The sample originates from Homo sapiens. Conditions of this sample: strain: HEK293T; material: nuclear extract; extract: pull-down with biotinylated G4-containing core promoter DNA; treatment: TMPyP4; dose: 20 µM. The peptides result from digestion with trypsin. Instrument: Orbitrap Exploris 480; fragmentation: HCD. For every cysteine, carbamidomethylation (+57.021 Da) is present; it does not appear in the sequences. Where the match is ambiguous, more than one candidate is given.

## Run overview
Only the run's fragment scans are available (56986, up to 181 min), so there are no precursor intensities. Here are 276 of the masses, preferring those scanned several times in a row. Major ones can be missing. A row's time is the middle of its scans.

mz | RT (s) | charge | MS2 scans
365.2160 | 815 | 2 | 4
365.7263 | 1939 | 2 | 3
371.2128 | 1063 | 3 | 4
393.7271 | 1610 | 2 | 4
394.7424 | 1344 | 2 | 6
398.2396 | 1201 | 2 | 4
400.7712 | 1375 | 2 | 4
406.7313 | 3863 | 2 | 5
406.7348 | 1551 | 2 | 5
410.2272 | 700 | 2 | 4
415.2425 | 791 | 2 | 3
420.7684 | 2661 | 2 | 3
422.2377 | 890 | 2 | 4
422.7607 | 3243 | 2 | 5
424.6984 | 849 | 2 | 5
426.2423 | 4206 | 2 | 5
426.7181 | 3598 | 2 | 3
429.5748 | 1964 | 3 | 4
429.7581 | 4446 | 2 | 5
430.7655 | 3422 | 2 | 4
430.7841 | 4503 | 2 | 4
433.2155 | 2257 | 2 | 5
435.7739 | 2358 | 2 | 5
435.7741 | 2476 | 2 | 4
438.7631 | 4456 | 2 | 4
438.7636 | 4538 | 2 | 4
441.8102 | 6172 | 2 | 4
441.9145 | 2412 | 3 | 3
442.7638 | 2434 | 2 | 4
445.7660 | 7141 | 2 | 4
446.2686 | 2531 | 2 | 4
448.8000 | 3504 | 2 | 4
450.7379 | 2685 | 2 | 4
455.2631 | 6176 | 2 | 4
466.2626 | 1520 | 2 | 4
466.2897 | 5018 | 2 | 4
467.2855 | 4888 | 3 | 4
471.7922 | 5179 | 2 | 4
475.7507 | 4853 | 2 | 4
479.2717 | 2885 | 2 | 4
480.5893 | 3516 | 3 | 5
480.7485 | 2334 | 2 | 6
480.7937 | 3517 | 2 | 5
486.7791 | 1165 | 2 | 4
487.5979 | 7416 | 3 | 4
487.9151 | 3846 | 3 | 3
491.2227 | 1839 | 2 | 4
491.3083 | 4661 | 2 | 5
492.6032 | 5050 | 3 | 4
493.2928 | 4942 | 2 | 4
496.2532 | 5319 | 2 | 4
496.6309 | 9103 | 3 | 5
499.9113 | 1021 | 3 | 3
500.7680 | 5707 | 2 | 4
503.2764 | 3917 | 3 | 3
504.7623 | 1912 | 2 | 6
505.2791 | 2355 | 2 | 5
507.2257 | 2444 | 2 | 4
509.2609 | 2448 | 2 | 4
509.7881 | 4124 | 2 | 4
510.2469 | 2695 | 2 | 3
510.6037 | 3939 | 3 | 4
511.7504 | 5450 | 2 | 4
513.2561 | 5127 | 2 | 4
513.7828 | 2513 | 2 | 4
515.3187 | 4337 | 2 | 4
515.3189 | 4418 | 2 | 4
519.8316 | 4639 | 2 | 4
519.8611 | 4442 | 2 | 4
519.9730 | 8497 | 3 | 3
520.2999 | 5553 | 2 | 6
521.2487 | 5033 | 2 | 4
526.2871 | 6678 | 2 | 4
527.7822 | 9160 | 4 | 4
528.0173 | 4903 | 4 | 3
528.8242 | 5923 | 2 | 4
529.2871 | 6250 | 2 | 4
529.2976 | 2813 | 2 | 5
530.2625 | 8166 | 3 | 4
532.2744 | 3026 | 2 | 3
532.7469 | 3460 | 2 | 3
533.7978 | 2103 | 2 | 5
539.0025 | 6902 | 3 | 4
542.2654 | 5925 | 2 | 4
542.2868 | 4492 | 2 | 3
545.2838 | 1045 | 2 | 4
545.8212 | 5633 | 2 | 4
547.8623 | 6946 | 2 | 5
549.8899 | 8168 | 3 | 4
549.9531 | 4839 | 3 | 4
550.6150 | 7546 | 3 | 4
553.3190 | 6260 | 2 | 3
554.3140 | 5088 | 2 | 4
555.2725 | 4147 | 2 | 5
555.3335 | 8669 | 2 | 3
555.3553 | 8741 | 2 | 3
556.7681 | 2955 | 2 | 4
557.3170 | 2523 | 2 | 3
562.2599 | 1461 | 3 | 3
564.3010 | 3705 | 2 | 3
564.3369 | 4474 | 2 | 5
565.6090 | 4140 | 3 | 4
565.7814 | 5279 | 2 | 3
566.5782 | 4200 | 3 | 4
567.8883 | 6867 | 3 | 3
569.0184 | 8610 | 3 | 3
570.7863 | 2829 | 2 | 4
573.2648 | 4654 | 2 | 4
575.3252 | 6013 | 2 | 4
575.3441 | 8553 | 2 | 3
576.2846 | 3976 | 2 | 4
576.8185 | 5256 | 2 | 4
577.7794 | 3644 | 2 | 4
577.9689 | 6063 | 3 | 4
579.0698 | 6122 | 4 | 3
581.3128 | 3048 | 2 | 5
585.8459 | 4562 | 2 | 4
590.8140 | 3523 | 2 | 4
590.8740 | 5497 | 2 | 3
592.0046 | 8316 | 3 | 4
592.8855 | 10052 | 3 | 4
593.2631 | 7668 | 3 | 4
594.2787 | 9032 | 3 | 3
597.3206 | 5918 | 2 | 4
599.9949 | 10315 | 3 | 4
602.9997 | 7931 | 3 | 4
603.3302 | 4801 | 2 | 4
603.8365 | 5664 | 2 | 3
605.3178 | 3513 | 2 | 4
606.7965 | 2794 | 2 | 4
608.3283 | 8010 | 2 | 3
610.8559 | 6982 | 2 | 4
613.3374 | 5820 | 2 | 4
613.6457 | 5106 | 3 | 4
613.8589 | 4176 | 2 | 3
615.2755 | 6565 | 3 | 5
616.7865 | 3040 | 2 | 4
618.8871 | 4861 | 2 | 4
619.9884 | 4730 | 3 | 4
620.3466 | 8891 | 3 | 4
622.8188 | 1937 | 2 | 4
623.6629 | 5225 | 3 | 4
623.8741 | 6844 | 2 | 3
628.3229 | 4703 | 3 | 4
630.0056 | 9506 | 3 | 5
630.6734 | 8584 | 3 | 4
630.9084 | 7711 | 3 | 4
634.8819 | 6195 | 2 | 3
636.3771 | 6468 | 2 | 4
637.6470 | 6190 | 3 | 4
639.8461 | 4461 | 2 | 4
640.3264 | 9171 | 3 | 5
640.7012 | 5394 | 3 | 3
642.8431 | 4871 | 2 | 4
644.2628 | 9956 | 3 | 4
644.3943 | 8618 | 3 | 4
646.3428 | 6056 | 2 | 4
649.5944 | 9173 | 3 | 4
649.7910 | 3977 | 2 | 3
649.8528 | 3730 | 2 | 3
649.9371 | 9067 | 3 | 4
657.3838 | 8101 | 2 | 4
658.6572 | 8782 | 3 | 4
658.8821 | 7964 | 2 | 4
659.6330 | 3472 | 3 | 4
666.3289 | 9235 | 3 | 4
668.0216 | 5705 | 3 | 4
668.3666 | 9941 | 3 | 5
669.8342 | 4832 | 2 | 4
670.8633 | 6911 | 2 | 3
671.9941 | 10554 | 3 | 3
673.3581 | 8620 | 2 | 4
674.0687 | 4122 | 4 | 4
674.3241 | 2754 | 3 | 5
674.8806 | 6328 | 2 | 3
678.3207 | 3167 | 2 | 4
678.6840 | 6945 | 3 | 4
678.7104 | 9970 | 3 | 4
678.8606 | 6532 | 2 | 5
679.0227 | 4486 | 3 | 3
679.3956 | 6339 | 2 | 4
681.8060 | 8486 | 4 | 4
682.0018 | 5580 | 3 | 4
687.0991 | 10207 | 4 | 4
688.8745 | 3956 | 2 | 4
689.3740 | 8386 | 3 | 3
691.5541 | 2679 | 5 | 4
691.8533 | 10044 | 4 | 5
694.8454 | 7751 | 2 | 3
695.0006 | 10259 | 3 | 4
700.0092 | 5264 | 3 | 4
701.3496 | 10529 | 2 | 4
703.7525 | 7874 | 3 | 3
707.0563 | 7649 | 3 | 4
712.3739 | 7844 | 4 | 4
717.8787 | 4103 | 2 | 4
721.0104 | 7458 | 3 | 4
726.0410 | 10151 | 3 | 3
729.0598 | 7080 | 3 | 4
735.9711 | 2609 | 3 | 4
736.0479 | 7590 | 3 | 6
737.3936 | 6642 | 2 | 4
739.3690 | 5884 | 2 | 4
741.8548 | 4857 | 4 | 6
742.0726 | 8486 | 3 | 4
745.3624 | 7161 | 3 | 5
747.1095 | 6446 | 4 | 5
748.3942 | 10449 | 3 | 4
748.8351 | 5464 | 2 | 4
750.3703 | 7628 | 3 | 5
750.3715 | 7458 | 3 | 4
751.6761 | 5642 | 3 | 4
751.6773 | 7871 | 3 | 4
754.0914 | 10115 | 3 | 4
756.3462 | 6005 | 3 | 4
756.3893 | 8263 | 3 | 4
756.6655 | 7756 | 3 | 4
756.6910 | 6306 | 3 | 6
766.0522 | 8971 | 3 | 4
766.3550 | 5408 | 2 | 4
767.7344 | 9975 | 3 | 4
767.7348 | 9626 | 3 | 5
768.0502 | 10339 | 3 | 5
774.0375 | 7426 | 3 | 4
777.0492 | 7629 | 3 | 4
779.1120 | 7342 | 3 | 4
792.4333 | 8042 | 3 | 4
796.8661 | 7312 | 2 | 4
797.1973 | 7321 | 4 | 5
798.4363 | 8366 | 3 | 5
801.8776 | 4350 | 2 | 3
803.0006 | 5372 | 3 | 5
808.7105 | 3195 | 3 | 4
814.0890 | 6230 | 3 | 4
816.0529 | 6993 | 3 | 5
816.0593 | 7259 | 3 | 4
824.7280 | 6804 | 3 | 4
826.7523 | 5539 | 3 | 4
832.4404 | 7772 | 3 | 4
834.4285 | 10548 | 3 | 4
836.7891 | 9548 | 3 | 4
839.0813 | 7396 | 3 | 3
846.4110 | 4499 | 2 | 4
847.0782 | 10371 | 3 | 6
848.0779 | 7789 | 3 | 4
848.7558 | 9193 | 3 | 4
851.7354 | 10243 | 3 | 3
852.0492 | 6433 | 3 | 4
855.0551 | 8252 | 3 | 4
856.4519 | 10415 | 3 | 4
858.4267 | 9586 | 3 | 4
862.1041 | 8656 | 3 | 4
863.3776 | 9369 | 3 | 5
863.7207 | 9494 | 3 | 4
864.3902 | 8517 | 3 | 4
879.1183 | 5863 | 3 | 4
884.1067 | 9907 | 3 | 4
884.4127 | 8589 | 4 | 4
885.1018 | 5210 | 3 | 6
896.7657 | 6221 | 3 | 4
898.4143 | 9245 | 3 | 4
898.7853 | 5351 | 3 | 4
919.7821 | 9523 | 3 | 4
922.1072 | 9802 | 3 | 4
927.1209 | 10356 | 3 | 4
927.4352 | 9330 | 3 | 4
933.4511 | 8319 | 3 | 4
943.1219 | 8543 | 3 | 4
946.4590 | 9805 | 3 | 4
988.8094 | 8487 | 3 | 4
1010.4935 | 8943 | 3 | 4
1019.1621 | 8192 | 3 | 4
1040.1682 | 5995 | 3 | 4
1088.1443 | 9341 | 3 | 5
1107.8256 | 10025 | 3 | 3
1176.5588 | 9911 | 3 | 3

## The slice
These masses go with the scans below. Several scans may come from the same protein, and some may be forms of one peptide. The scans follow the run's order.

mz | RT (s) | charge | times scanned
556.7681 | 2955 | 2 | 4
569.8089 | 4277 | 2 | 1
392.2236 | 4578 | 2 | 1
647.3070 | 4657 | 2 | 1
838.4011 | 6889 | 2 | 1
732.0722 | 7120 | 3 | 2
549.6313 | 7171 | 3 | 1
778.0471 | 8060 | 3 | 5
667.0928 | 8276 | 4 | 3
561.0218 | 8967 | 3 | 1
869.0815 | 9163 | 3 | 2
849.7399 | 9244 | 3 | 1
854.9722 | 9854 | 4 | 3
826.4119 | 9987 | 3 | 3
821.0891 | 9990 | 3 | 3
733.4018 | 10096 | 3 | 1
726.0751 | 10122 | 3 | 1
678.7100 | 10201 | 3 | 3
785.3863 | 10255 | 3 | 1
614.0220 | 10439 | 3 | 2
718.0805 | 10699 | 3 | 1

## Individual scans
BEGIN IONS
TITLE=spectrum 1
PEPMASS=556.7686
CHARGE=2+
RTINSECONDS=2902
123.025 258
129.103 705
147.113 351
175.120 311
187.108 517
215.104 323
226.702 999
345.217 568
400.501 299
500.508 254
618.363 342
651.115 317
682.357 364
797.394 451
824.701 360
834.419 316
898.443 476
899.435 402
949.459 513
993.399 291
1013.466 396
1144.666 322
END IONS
Proposed peptide: VDTDFM[Oxidation]QLK (prob. 0.99)
From: Threonine aspartase 1 (TASP1, Q9H6P5)
Matched peaks:
m/z 129.103: y(1)-H2O
m/z 147.113: y(1)
m/z 187.108: a(2)
m/z 215.104: b(2)
m/z 618.363: y(5)-CH4SO
m/z 682.357: y(5)
m/z 797.394: y(6)
m/z 898.443: y(7)
m/z 1013.466: y(8)

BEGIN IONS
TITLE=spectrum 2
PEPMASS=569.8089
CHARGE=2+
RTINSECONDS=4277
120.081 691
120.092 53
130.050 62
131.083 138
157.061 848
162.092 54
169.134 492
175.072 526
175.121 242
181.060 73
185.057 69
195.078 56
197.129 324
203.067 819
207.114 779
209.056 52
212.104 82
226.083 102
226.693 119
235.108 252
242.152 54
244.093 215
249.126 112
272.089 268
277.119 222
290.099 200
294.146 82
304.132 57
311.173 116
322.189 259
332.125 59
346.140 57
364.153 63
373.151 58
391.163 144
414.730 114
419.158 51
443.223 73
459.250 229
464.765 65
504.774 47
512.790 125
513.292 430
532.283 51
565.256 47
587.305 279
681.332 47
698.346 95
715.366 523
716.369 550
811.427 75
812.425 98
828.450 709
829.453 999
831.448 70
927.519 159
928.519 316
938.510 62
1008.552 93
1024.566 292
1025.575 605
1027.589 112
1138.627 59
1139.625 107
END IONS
Proposed peptide: NPVLQQHFR (prob. 0.99)
From: X-ray repair cross-complementing protein 6 (XRCC6, P12956)
Matched peaks:
m/z 120.081: F immonium
m/z 175.121: y(1)
m/z 195.078: b(2)-NH3
m/z 212.104: b(2)
m/z 294.146: b(3)-NH3
m/z 311.173: b(3)
m/z 322.189: y(2)
m/z 414.730: y(6) 2+
m/z 459.250: y(3)
m/z 512.790: y(8) 2+
m/z 587.305: y(4)
m/z 698.346: y(5)-NH3
m/z 715.366: y(5)
m/z 811.427: y(6)-NH3
m/z 828.450: y(6)
m/z 927.519: y(7)
m/z 1024.566: y(8)

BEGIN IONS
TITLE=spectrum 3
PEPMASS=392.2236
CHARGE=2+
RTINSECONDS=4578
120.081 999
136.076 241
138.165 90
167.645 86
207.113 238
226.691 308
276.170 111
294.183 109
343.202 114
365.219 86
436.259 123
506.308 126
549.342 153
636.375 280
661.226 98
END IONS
Proposed peptide: FSLAAFK (prob. 0.99)
From: Threonine aspartase 1 (TASP1, Q9H6P5)
Matched peaks:
m/z 120.081: F immonium
m/z 207.113: a(2)
m/z 276.170: y(2)-H2O
m/z 294.183: y(2)
m/z 343.202: int SLAA
m/z 365.219: y(3)
m/z 436.259: y(4)
m/z 549.342: y(5)
m/z 636.375: y(6)

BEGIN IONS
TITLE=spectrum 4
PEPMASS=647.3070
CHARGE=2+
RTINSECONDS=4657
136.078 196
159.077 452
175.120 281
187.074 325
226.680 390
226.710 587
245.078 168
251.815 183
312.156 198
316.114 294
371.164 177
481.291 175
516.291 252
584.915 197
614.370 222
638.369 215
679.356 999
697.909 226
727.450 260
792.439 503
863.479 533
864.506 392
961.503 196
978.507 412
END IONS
Proposed peptide: DAEDALYNLNR (prob. 0.99)
From: Serine/arginine-rich splicing factor 12 (SRSF12, Q8WXF0)
Matched peaks:
m/z 136.078: Y immonium
m/z 159.077: a(2)
m/z 175.120: y(1)
m/z 187.074: b(2)
m/z 245.078: int ED
m/z 316.114: b(3)
m/z 516.291: y(4)
m/z 679.356: y(5)
m/z 792.439: y(6)
m/z 863.479: y(7)
m/z 978.507: y(8)

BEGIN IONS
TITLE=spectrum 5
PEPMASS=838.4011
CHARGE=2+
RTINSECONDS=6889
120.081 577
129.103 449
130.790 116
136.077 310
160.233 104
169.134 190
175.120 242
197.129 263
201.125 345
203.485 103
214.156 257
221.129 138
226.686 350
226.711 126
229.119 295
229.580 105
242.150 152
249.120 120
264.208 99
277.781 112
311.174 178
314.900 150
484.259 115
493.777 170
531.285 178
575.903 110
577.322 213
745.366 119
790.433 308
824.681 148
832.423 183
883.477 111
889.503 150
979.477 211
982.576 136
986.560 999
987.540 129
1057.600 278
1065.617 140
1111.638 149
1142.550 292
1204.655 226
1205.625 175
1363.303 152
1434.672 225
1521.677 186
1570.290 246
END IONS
Proposed peptide: QIEYYFSVDNLER (prob. 0.99)
From: La-related protein 1 (LARP1, Q6PKG0)
Matched peaks:
m/z 120.081: F immonium
m/z 136.077: Y immonium
m/z 175.120: y(1)
m/z 214.156: a(2)
m/z 242.150: b(2)
m/z 531.285: y(4)
m/z 832.423: y(7)
m/z 979.477: y(8)
m/z 1142.550: y(9)
m/z 1434.672: y(11)
Apparently also in the isolation window: VETGVLKPGMVVTFAPVNVTTEVK [z=3] - b(2) 229.119, y(5) 577.322, y(7) 790.433, y(8) 889.503, y(9) 986.560, y(11) 1204.655

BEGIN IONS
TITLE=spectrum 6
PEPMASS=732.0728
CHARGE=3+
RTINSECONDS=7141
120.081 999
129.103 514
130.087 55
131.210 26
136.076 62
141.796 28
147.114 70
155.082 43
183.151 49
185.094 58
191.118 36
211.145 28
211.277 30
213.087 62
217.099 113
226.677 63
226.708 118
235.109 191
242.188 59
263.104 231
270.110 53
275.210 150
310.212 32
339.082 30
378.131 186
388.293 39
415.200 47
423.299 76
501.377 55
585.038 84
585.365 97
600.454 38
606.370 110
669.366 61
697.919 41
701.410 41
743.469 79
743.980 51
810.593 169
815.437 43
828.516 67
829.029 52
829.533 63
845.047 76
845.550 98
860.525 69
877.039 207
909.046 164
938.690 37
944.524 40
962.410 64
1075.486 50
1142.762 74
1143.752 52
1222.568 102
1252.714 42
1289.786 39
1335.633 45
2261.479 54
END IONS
Proposed peptide: FDDPGLM[Oxidation]LM[Oxidation]GFKPLVLLKK (prob. 0.99)
From: X-ray repair cross-complementing protein 6 (XRCC6, P12956)
Matched peaks:
m/z 120.081: F immonium
m/z 129.103: y(1)-H2O
m/z 130.087: y(1)-NH3
m/z 147.114: y(1)
m/z 155.082: int PG
m/z 183.151: int PL-CO
m/z 185.094: int DP-CO
m/z 211.145: int PL
m/z 213.087: int DP
m/z 235.109: a(2)
m/z 242.188: int LK
m/z 263.104: b(2)
m/z 270.110: int DPG
m/z 275.210: y(2)
m/z 310.212: int PLV
m/z 378.131: b(3)
m/z 388.293: y(3)
m/z 415.200: int PGLM[Oxidation]
m/z 423.299: int PLVL
m/z 501.377: y(4)
m/z 600.454: y(5)
m/z 606.370: y(16) 3+
m/z 810.593: y(7)
m/z 828.516: y(15)-CH4SO 2+
m/z 860.525: y(15) 2+
m/z 909.046: y(16) 2+
m/z 938.690: y(8)
m/z 1142.762: y(10)

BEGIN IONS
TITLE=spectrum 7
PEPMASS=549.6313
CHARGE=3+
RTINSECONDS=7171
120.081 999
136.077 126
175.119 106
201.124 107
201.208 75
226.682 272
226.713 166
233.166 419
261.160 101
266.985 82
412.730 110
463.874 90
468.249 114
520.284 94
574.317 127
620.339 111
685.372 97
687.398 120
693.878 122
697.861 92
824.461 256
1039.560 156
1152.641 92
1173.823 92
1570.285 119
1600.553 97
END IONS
Proposed peptide: FLFSLSQHINWVR (prob. 0.99)
From: POC1 centriolar protein homolog A (POC1A, Q8NBT0)
Matched peaks:
m/z 120.081: F immonium
m/z 175.119: y(1)
m/z 201.124: int SL
m/z 233.166: a(2)
m/z 261.160: b(2)
m/z 412.730: y(6) 2+
m/z 468.249: y(7)-NH3 2+
m/z 520.284: y(8) 2+
m/z 574.317: y(4)
m/z 620.339: y(10) 2+
m/z 685.372: y(11)-NH3 2+
m/z 687.398: y(5)
m/z 693.878: y(11) 2+
m/z 824.461: y(6)
m/z 1039.560: y(8)
m/z 1152.641: y(9)

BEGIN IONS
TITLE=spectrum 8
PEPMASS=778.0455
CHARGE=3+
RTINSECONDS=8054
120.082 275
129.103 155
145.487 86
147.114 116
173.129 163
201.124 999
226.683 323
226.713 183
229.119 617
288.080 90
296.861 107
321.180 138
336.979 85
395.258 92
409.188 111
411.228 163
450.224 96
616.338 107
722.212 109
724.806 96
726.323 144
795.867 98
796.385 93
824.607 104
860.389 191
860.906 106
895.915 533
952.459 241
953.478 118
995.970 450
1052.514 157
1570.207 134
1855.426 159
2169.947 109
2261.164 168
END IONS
Proposed peptide: DIISIAEDEDLRVHFEESSK (prob. 0.99)
From: X-ray repair cross-complementing protein 6 (XRCC6, P12956)
Matched peaks:
m/z 120.082: F immonium
m/z 129.103: y(1)-H2O
m/z 147.114: y(1)
m/z 201.124: a(2)
m/z 229.119: b(2)
m/z 321.180: y(3)
m/z 411.228: b(4)-H2O
m/z 450.224: y(4)
m/z 726.323: y(6)
m/z 795.867: y(13) 2+
m/z 860.389: y(14) 2+
m/z 895.915: y(15) 2+
m/z 952.459: y(16) 2+
m/z 995.970: y(17) 2+
m/z 1052.514: y(18) 2+

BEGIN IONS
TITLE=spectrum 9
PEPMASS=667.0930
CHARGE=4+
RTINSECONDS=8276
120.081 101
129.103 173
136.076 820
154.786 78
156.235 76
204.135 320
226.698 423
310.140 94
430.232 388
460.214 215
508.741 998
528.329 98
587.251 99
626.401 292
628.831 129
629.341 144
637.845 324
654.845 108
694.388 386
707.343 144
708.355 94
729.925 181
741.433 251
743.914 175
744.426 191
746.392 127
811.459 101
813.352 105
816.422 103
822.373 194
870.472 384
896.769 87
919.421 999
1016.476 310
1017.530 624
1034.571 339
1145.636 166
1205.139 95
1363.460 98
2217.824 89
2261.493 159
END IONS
Proposed peptide: RLGSLVDEFKELVYPPDYNPEGK (prob. 0.99)
From: X-ray repair cross-complementing protein 6 (XRCC6, P12956)
Matched peaks:
m/z 120.081: F immonium
m/z 129.103: y(1)-H2O
m/z 136.076: Y immonium
m/z 204.135: y(2)
m/z 310.140: int PPD
m/z 430.232: y(4)
m/z 460.214: y(8) 2+
m/z 508.741: y(9) 2+
m/z 587.251: int PPDYN
m/z 626.401: b(6)
m/z 637.845: b(11) 2+
m/z 694.388: b(12) 2+
m/z 707.343: y(6)
m/z 741.433: b(7)
m/z 743.914: b(13) 2+
m/z 822.373: y(7)
m/z 870.472: b(8)
m/z 919.421: y(8)
m/z 1016.476: y(9)
m/z 1145.636: b(10)

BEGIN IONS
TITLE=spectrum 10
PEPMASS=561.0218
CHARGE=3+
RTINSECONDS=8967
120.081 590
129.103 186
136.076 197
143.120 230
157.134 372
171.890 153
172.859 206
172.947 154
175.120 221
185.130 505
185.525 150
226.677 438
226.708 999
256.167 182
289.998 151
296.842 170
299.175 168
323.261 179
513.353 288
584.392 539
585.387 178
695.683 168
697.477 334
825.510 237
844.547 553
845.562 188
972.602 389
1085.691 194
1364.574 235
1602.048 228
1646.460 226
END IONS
Proposed peptide: LAAVQLLQFLAPKIR (prob. 0.99)
From: Testis-expressed protein 10 (TEX10, Q9NXF1)
Matched peaks:
m/z 120.081: F immonium
m/z 157.134: a(2)
m/z 175.120: y(1)
m/z 185.130: b(2)
m/z 256.167: b(3)
m/z 299.175: int AVQ
m/z 513.353: y(4)
m/z 584.392: y(5)
m/z 697.477: y(6)
m/z 844.547: y(7)
m/z 972.602: y(8)
m/z 1085.691: y(9)

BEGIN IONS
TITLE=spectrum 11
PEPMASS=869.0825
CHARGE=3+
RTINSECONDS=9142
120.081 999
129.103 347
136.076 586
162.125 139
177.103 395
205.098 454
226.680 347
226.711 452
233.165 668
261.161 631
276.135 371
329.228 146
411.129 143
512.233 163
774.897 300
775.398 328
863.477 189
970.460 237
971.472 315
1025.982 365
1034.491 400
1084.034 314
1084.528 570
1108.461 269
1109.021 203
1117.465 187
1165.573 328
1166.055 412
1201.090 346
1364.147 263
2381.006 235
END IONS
Proposed peptide: GFAYVQFEDVRDAEDALYNLNR (prob. 0.90)
From: Serine/arginine-rich splicing factor 12 (SRSF12, Q8WXF0)
Matched peaks:
m/z 120.081: F immonium
m/z 136.076: Y immonium
m/z 177.103: a(2)
m/z 205.098: b(2)
m/z 276.135: b(3)
m/z 774.897: y(13) 2+
m/z 775.398: y(6)-NH3
m/z 863.477: y(7)
m/z 970.460: y(16) 2+
m/z 1025.982: y(17)-NH3 2+
m/z 1034.491: y(17) 2+
m/z 1084.034: y(18) 2+
m/z 1084.528: y(18) 2+ isotope
m/z 1165.573: y(19) 2+
m/z 1201.090: y(20) 2+

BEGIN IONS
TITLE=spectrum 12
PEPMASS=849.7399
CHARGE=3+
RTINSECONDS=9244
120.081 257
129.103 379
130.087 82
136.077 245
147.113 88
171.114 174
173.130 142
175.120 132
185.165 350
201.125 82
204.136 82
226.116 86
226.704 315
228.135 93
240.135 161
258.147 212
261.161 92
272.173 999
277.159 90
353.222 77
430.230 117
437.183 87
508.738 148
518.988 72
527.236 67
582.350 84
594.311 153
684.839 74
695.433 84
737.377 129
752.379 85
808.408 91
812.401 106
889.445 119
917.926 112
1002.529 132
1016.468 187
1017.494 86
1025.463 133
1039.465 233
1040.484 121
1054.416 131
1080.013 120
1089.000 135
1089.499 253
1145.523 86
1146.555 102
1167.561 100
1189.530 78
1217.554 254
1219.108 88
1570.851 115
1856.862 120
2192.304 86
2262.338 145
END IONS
Proposed peptide: LGSLVDEFKELVYPPDYNPEGK and a potassium ion in place of a proton (+37.956 Da), position not fixed by the fragments (prob. 0.40)
From: X-ray repair cross-complementing protein 6 (XRCC6, P12956), if the peptide is right
Matched peaks:
m/z 120.081: F immonium
m/z 129.103: y(1)-H2O
m/z 130.087: y(1)-NH3
m/z 136.077: Y immonium
m/z 147.113: y(1)
m/z 171.114: b(2)
m/z 204.136: y(2)
m/z 240.135: b(3)-H2O
m/z 258.147: b(3)
m/z 353.222: b(4)-H2O
m/z 430.230: y(4)
m/z 508.738: y(9) 2+
m/z 684.839: b(12) 2+
m/z 889.445: y(15)-H2O 2+
m/z 1016.468: y(9)
m/z 1039.465: y(17) 2+
m/z 1089.000: y(18) 2+
m/z 1089.499: y(18) 2+ isotope
m/z 1145.523: y(19) 2+
m/z 1217.554: y(21) 2+

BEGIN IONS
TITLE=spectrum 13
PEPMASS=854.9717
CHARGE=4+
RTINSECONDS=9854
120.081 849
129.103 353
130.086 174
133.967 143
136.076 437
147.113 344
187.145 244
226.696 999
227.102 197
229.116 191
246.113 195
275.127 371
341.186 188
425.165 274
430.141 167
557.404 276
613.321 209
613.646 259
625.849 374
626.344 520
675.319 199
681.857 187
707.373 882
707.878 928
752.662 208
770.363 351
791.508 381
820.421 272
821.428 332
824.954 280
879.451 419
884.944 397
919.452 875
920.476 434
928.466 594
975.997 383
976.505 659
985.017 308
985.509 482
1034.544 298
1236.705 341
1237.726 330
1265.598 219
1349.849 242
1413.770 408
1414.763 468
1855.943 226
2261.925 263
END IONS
Proposed peptide: HHYLRPSLFVYPEESLVIGSSTLFSALLIK (prob. 0.90)
From: X-ray repair cross-complementing protein 6 (XRCC6, P12956)
Matched peaks:
m/z 120.081: F immonium
m/z 129.103: y(1)-H2O
m/z 130.086: y(1)-NH3
m/z 136.076: Y immonium
m/z 147.113: y(1)
m/z 187.145: y(3) 2+
m/z 227.102: int PE
m/z 275.127: b(2)
m/z 557.404: y(5)
m/z 625.849: b(10) 2+
m/z 707.373: b(5)
m/z 791.508: y(7)
m/z 820.421: b(13) 2+
m/z 884.944: b(14) 2+
m/z 919.452: b(15)-H2O 2+
m/z 928.466: b(15) 2+
m/z 975.997: b(16)-H2O 2+
m/z 976.505: b(16)-NH3 2+
m/z 985.017: b(16) 2+
m/z 1034.544: b(17) 2+
m/z 1236.705: y(12)
m/z 1413.770: b(11)
m/z 1414.763: b(11) isotope
m/z 1855.943: b(15)

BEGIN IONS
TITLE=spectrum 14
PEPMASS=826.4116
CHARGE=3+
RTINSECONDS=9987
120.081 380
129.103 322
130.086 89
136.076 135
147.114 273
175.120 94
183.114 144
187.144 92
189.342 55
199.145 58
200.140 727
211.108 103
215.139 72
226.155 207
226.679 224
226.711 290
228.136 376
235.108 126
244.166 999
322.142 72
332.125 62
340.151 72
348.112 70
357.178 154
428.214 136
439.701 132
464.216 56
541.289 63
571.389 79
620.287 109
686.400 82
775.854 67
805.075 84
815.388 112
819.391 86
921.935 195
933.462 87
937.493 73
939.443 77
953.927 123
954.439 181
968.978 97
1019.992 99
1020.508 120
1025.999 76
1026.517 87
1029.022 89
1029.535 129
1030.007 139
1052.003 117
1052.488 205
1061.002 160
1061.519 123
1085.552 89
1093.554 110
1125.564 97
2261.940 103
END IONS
Proposed peptide: NLEALALDLM[Oxidation]EPEQAVDLTLPK plus a potassium ion in place of a proton (+37.956 Da), site not determined (prob. 0.40)
From: X-ray repair cross-complementing protein 6 (XRCC6, P12956), if the peptide is right
Matched peaks:
m/z 129.103: y(1)-H2O
m/z 130.086: y(1)-NH3
m/z 147.114: y(1)
m/z 187.144: int LT-CO
m/z 200.140: a(2)
m/z 211.108: b(2)-NH3
m/z 215.139: int LT
m/z 226.155: y(2)-H2O
m/z 228.136: b(2)
m/z 244.166: y(2)
m/z 340.151: b(3)-NH3
m/z 357.178: b(3)
m/z 428.214: b(4)
m/z 541.289: b(5)
m/z 571.389: y(5)
m/z 686.400: y(6)
m/z 819.391: y(14) 2+
m/z 933.462: y(16) 2+
m/z 968.978: y(17) 2+
m/z 1093.554: y(20)-CH4SO 2+
m/z 1125.564: y(20) 2+

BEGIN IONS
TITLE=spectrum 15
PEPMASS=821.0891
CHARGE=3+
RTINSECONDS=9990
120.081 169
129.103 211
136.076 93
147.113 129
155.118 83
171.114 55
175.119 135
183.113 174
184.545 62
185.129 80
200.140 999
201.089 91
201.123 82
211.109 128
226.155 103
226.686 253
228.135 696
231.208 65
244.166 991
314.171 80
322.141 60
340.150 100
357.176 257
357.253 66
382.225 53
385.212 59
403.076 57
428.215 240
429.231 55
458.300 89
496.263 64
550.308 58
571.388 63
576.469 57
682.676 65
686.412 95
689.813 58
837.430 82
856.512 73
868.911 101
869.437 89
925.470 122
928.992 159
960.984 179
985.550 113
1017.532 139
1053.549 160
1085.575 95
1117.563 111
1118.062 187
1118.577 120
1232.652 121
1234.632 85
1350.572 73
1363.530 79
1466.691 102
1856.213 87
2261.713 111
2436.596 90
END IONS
Proposed peptide: NLEALALDLM[Oxidation]EPEQAVDLTLPK, carrying a sodium ion in place of a proton (+21.982 Da) at an undetermined site (prob. 0.90)
From: X-ray repair cross-complementing protein 6 (XRCC6, P12956)
Matched peaks:
m/z 129.103: y(1)-H2O
m/z 147.113: y(1)
m/z 171.114: int AV
m/z 185.129: int AL
m/z 200.140: a(2)
m/z 201.089: int EA
m/z 211.109: b(2)-NH3
m/z 226.155: y(2)-H2O
m/z 228.135: b(2)
m/z 244.166: y(2)
m/z 314.171: int LEA
m/z 340.150: b(3)-NH3
m/z 357.176: b(3)
m/z 357.253: y(3)
m/z 385.212: int EALA
m/z 428.215: b(4)
m/z 458.300: y(4)
m/z 571.388: y(5)
m/z 686.412: y(6)
m/z 856.512: y(8)
m/z 868.911: y(15) 2+
m/z 925.470: y(16) 2+
m/z 928.992: y(17)-CH4SO 2+
m/z 960.984: y(17) 2+
m/z 1017.532: y(18) 2+
m/z 1085.575: y(20)-CH4SO 2+
m/z 1117.563: y(20) 2+
m/z 1118.062: y(20) 2+ isotope
m/z 1118.577: y(10)-NH3
m/z 1232.652: y(11)

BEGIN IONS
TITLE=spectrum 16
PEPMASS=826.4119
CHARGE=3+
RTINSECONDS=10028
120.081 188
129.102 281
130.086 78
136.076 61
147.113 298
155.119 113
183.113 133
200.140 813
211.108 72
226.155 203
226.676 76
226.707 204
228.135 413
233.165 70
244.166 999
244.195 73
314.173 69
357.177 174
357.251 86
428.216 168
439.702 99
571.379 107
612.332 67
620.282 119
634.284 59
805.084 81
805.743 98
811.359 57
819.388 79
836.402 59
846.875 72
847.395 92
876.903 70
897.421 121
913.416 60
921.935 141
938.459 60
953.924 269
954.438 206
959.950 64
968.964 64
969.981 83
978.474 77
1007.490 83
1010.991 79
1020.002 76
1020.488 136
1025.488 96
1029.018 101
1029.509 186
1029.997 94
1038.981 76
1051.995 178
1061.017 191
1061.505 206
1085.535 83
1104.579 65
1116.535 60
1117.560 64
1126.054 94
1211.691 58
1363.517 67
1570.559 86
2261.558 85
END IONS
Proposed peptide: NLEALALDLM[Oxidation]EPEQAVDLTLPK, carrying a calcium ion in place of two protons (+37.947 Da) at an undetermined site (prob. 0.40)
From: X-ray repair cross-complementing protein 6 (XRCC6, P12956), if the peptide is right
Matched peaks:
m/z 129.102: y(1)-H2O
m/z 130.086: y(1)-NH3
m/z 147.113: y(1)
m/z 200.140: a(2)
m/z 211.108: b(2)-NH3
m/z 226.155: y(2)-H2O
m/z 228.135: b(2)
m/z 244.166: y(2)
m/z 314.173: int LEA
m/z 357.177: b(3)
m/z 357.251: y(3)
m/z 428.216: b(4)
m/z 571.379: y(5)
m/z 612.332: b(6)
m/z 876.903: y(15) 2+
m/z 959.950: y(17)-H2O 2+
m/z 968.964: y(17) 2+
m/z 1025.488: y(18) 2+
m/z 1061.017: y(19) 2+
m/z 1116.535: y(20)-H2O 2+

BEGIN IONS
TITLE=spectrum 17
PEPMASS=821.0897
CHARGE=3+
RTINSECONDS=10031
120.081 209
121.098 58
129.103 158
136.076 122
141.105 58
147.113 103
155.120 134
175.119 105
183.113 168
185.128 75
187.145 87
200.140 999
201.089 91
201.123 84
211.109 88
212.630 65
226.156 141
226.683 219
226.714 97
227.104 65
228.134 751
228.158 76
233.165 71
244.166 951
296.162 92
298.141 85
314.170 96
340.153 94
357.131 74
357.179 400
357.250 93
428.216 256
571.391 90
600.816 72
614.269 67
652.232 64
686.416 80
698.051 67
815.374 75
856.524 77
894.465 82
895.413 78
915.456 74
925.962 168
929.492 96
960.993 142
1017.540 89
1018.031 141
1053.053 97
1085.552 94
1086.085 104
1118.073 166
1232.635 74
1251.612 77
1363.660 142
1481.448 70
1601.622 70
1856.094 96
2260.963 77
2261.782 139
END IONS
Same precursor as scan 15. Shared peaks include scan 15's y(2), y(3), y(5), y(6), y(8), y(11), y(17) 2+ and y(18) 2+.
Proposed peptide: NLEALALDLM[Oxidation]EPEQAVDLTLPK, carrying a sodium ion in place of a proton (+21.982 Da) at an undetermined site (prob. 0.90)
From: X-ray repair cross-complementing protein 6 (XRCC6, P12956)
Matched peaks:
m/z 129.103: y(1)-H2O
m/z 147.113: y(1)
m/z 185.128: int AL
m/z 200.140: a(2)
m/z 201.089: int EA
m/z 211.109: b(2)-NH3
m/z 226.156: y(2)-H2O
m/z 227.104: int EP
m/z 228.134: b(2)
m/z 244.166: y(2)
m/z 296.162: int LEA-H2O
m/z 314.170: int LEA
m/z 340.153: b(3)-NH3
m/z 357.179: b(3)
m/z 357.250: y(3)
m/z 428.216: b(4)
m/z 571.391: y(5)
m/z 686.416: y(6)
m/z 856.524: y(8)
m/z 960.993: y(17) 2+
m/z 1017.540: y(18) 2+
m/z 1053.053: y(19) 2+
m/z 1232.635: y(11)

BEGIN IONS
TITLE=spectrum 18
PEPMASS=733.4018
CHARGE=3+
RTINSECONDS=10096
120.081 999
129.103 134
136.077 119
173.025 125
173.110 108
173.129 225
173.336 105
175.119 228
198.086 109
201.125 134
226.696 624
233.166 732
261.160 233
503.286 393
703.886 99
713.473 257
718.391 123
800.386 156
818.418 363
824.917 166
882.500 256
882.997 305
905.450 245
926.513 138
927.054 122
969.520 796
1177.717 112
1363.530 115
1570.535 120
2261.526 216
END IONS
Proposed peptide: FISSPFLASEDGVLGGVIVLR + a sodium ion in place of a proton (+21.982 Da) (site open) (prob. 0.40)
From: Threonine aspartase 1 (TASP1, Q9H6P5), if the peptide is right
Matched peaks:
m/z 120.081: F immonium
m/z 173.129: int IS-CO
m/z 175.119: y(1)
m/z 201.125: int IS
m/z 233.166: a(2)
m/z 261.160: b(2)
m/z 703.886: y(14) 2+
m/z 713.473: y(7)
m/z 969.520: y(19) 2+

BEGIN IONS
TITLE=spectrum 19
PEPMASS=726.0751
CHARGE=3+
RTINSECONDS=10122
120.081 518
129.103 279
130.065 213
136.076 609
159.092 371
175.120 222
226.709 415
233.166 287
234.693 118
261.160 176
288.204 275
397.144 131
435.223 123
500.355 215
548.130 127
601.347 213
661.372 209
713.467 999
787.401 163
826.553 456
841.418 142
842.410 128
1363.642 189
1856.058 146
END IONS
Proposed peptide: FISSPFLASEDGVLGGVIVLR (prob. 0.90)
From: Threonine aspartase 1 (TASP1, Q9H6P5)
Matched peaks:
m/z 120.081: F immonium
m/z 175.120: y(1)
m/z 233.166: a(2)
m/z 261.160: b(2)
m/z 288.204: y(2)
m/z 435.223: b(4)
m/z 500.355: y(4)
m/z 713.467: y(7)
m/z 826.553: y(8)

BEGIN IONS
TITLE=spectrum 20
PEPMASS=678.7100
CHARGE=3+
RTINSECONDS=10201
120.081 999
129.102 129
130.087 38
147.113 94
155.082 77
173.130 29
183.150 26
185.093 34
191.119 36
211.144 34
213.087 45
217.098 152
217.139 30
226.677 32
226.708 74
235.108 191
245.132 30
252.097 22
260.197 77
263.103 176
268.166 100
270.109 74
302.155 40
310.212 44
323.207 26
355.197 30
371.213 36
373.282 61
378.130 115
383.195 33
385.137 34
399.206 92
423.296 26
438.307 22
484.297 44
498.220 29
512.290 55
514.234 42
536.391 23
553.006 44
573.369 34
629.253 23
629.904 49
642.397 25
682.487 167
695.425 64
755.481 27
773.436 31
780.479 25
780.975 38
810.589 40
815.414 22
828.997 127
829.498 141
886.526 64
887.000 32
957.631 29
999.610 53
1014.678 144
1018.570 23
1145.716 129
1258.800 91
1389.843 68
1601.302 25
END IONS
Against scan 6, the neutral mass is about 160.09 Da lighter. Recurring here: scan 6's b(2), b(3) and y(1). Moved by the same mass, divided by the ion's charge: scan 6's y(15) 2+ to 780.479 (y(14) 2+ here), y(16) 2+ to 828.997 (y(15) 2+ here), y(16) 3+ to 553.006 (y(15) 3+ here).
Proposed peptide: FDDPGLMLMGFKPLVLLK (prob. 0.99)
From: X-ray repair cross-complementing protein 6 (XRCC6, P12956)
Matched peaks:
m/z 120.081: F immonium
m/z 129.102: y(1)-H2O
m/z 130.087: y(1)-NH3
m/z 147.113: y(1)
m/z 155.082: int PG
m/z 183.150: int PL-CO
m/z 185.093: int DP-CO
m/z 211.144: int PL
m/z 213.087: int DP
m/z 217.139: int LM-CO
m/z 235.108: a(2)
m/z 245.132: int LM
m/z 260.197: y(2)
m/z 263.103: b(2)
m/z 268.166: int PGL
m/z 270.109: int DPG
m/z 302.155: int GLM
m/z 310.212: int PLV
m/z 373.282: y(3)
m/z 378.130: b(3)
m/z 383.195: int DPGL
m/z 385.137: int DDPG
m/z 399.206: int PGLM
m/z 423.296: int PLVL
m/z 438.307: int KPLV
m/z 512.290: int PGLML
m/z 553.006: y(15) 3+
m/z 573.369: y(10) 2+
m/z 629.904: y(11) 2+
m/z 682.487: y(6)
m/z 695.425: y(12) 2+
m/z 780.479: y(14) 2+
m/z 780.975: y(14) 2+ isotope
m/z 810.589: y(7)
m/z 828.997: y(15) 2+
m/z 829.498: y(15) 2+ isotope
m/z 886.526: y(16) 2+
m/z 1014.678: y(9)
m/z 1145.716: y(10)
m/z 1258.800: y(11)
m/z 1389.843: y(12)

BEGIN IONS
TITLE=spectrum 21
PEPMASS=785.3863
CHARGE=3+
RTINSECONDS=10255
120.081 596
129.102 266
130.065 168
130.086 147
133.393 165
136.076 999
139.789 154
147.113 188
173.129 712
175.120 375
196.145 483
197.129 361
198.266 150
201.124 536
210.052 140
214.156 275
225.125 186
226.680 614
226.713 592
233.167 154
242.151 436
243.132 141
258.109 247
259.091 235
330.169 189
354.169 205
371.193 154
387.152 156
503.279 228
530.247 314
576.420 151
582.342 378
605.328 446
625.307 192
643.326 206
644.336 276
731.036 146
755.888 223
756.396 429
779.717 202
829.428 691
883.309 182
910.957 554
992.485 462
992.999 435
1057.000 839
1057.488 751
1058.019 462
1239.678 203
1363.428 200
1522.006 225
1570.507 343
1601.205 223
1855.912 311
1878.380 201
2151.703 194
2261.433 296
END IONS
Proposed peptide: QIEYYFSVDNLERDFFLR (prob. 0.90)
From: La-related protein 1 (LARP1, Q6PKG0)
Matched peaks:
m/z 120.081: F immonium
m/z 136.076: Y immonium
m/z 175.120: y(1)
m/z 214.156: a(2)
m/z 225.125: b(2)-NH3
m/z 242.151: b(2)
m/z 354.169: b(3)-NH3
m/z 371.193: b(3)
m/z 582.342: y(4)
m/z 605.328: y(9) 2+
m/z 755.888: y(12) 2+
m/z 779.717: p-NH3 3+
m/z 829.428: y(13) 2+
m/z 910.957: y(14) 2+
m/z 992.485: y(15) 2+
m/z 1057.000: y(16) 2+

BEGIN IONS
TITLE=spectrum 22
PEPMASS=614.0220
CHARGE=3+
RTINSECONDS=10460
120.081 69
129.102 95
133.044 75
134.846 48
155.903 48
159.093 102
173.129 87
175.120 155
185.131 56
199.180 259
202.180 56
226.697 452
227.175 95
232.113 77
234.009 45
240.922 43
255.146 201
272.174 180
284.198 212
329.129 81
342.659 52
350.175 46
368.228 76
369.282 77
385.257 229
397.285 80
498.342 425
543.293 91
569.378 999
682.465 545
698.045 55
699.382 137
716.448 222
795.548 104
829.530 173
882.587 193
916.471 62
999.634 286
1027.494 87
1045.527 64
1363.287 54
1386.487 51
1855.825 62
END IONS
Proposed peptide: DKLWGVCVSILALLPR (prob. 0.99)
From: Testis-expressed protein 10 (TEX10, Q9NXF1)
Matched peaks:
m/z 133.044: C(cam) immonium
m/z 159.093: W immonium
m/z 175.120: y(1)
m/z 185.131: int LA
m/z 255.146: y(2)-NH3
m/z 272.174: y(2)
m/z 368.228: y(3)-NH3
m/z 385.257: y(3)
m/z 498.342: y(4)
m/z 543.293: b(4)
m/z 569.378: y(5)
m/z 682.465: y(6)
m/z 699.382: b(6)
m/z 795.548: y(7)
m/z 882.587: y(8)
m/z 1027.494: b(9)-H2O
m/z 1045.527: b(9)
Apparently also in the isolation window: LLGLLFPLLAR [z=2] - b(2) 227.175, b(3) 284.198, b(4) 397.285, y(6) 716.448, y(7) 829.530, y(9) 999.634

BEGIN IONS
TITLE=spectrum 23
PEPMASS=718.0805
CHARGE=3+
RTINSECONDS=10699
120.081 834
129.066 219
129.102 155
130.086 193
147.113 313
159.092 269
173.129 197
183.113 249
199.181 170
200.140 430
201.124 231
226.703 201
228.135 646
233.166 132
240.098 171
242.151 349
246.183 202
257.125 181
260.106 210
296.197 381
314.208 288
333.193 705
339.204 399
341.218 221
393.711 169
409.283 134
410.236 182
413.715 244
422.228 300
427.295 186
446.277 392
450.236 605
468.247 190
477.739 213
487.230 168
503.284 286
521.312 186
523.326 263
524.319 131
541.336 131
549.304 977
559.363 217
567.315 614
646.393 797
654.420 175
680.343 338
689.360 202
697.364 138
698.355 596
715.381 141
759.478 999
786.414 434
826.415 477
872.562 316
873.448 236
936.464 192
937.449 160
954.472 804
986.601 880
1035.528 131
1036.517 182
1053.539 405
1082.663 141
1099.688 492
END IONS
Proposed peptide: EPLQVMQQVLNIISLLWK (prob. 0.99)
From: Testis-expressed protein 10 (TEX10, Q9NXF1)
Matched peaks:
m/z 129.102: y(1)-H2O
m/z 130.086: y(1)-NH3
m/z 147.113: y(1)
m/z 159.092: W immonium
m/z 173.129: int IS-CO
m/z 183.113: int IS-H2O
m/z 200.140: int QV-CO
m/z 201.124: int IS
m/z 228.135: int QV
m/z 242.151: int LQ
m/z 257.125: int QQ
m/z 260.106: int MQ
m/z 296.197: int IIS-H2O
m/z 314.208: int IIS
m/z 333.193: y(2)
m/z 339.204: int PLQ
m/z 341.218: int LQV
m/z 427.295: int IISL
m/z 446.277: y(3)
m/z 450.236: b(4)-H2O
m/z 468.247: b(4)
m/z 549.304: b(5)-H2O
m/z 559.363: y(4)
m/z 567.315: b(5)
m/z 646.393: y(5)
m/z 680.343: b(6)-H2O
m/z 698.355: b(6)
m/z 759.478: y(6)
m/z 826.415: b(7)
m/z 872.562: y(7)
m/z 936.464: b(8)-H2O
m/z 937.449: b(8)-NH3
m/z 954.472: b(8)
m/z 986.601: y(8)
m/z 1035.528: b(9)-H2O
m/z 1036.517: b(9)-NH3
m/z 1053.539: b(9)
m/z 1082.663: y(9)-NH3
m/z 1099.688: y(9)

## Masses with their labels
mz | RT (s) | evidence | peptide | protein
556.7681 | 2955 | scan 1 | VDTDFM[Oxidation]QLK | TASP1
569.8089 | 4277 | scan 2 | NPVLQQHFR | XRCC6
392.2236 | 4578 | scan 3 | FSLAAFK | TASP1
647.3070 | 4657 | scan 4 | DAEDALYNLNR | SRSF12
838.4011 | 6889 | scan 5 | QIEYYFSVDNLER | LARP1
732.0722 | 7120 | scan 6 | FDDPGLM[Oxidation]LM[Oxidation]GFKPLVLLKK | XRCC6
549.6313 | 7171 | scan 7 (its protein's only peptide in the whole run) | FLFSLSQHINWVR | POC1A (rests on one peptide)
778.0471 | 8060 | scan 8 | DIISIAEDEDLRVHFEESSK | XRCC6
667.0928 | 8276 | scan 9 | RLGSLVDEFKELVYPPDYNPEGK | XRCC6
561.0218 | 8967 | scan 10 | LAAVQLLQFLAPKIR | TEX10
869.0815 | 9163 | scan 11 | GFAYVQFEDVRDAEDALYNLNR | SRSF12
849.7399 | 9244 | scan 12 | LGSLVDEFKELVYPPDYNPEGK with a potassium ion in place of a proton (+37.956 Da); the site is not settled (only a guess) | XRCC6, if the peptide is right
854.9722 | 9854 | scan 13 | HHYLRPSLFVYPEESLVIGSSTLFSALLIK | XRCC6
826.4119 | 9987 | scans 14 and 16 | NLEALALDLM[Oxidation]EPEQAVDLTLPK, carrying a calcium ion in place of two protons (+37.947 Da) at an undetermined site (only a guess) | XRCC6, if the peptide is right
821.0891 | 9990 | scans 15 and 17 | NLEALALDLM[Oxidation]EPEQAVDLTLPK plus a sodium ion in place of a proton (+21.982 Da), site not determined | XRCC6
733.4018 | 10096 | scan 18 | FISSPFLASEDGVLGGVIVLR with a sodium ion in place of a proton (+21.982 Da); the site is not settled (only a guess) | TASP1, if the peptide is right
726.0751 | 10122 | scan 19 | FISSPFLASEDGVLGGVIVLR | TASP1
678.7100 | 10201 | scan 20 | FDDPGLMLMGFKPLVLLK | XRCC6
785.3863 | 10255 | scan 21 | QIEYYFSVDNLERDFFLR | LARP1
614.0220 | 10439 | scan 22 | DKLWGVCVSILALLPR | TEX10
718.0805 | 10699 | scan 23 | EPLQVMQQVLNIISLLWK | TEX10

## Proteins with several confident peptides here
- Scans 1, 3 and 19: 3 peptides of Threonine aspartase 1 (TASP1, Q9H6P5). These scans cover residues 191-197, 209-217 and 327-347 of its 420 residues. Scan 18 may belong here too.
- Scans 2, 6, 8, 9, 13, 15, 17 and 20: 7 peptides of X-ray repair cross-complementing protein 6 (XRCC6, P12956). These scans cover residues 219-238, 340-388, 480-510 and 517-539 of its 609 residues. Scans 12, 14 and 16 may belong here too.
- Scans 4 and 11: 2 peptides of Serine/arginine-rich splicing factor 12 (SRSF12, Q8WXF0). These scans cover residues 52-73 of its 261 residues.
- Scans 5 and 21: 2 peptides of La-related protein 1 (LARP1, Q6PKG0). These scans cover residues 410-427 of its 1096 residues.
- Scans 10, 22 and 23: 3 peptides of Testis-expressed protein 10 (TEX10, Q9NXF1). These scans cover residues 116-130, 351-368 and 823-838 of its 929 residues.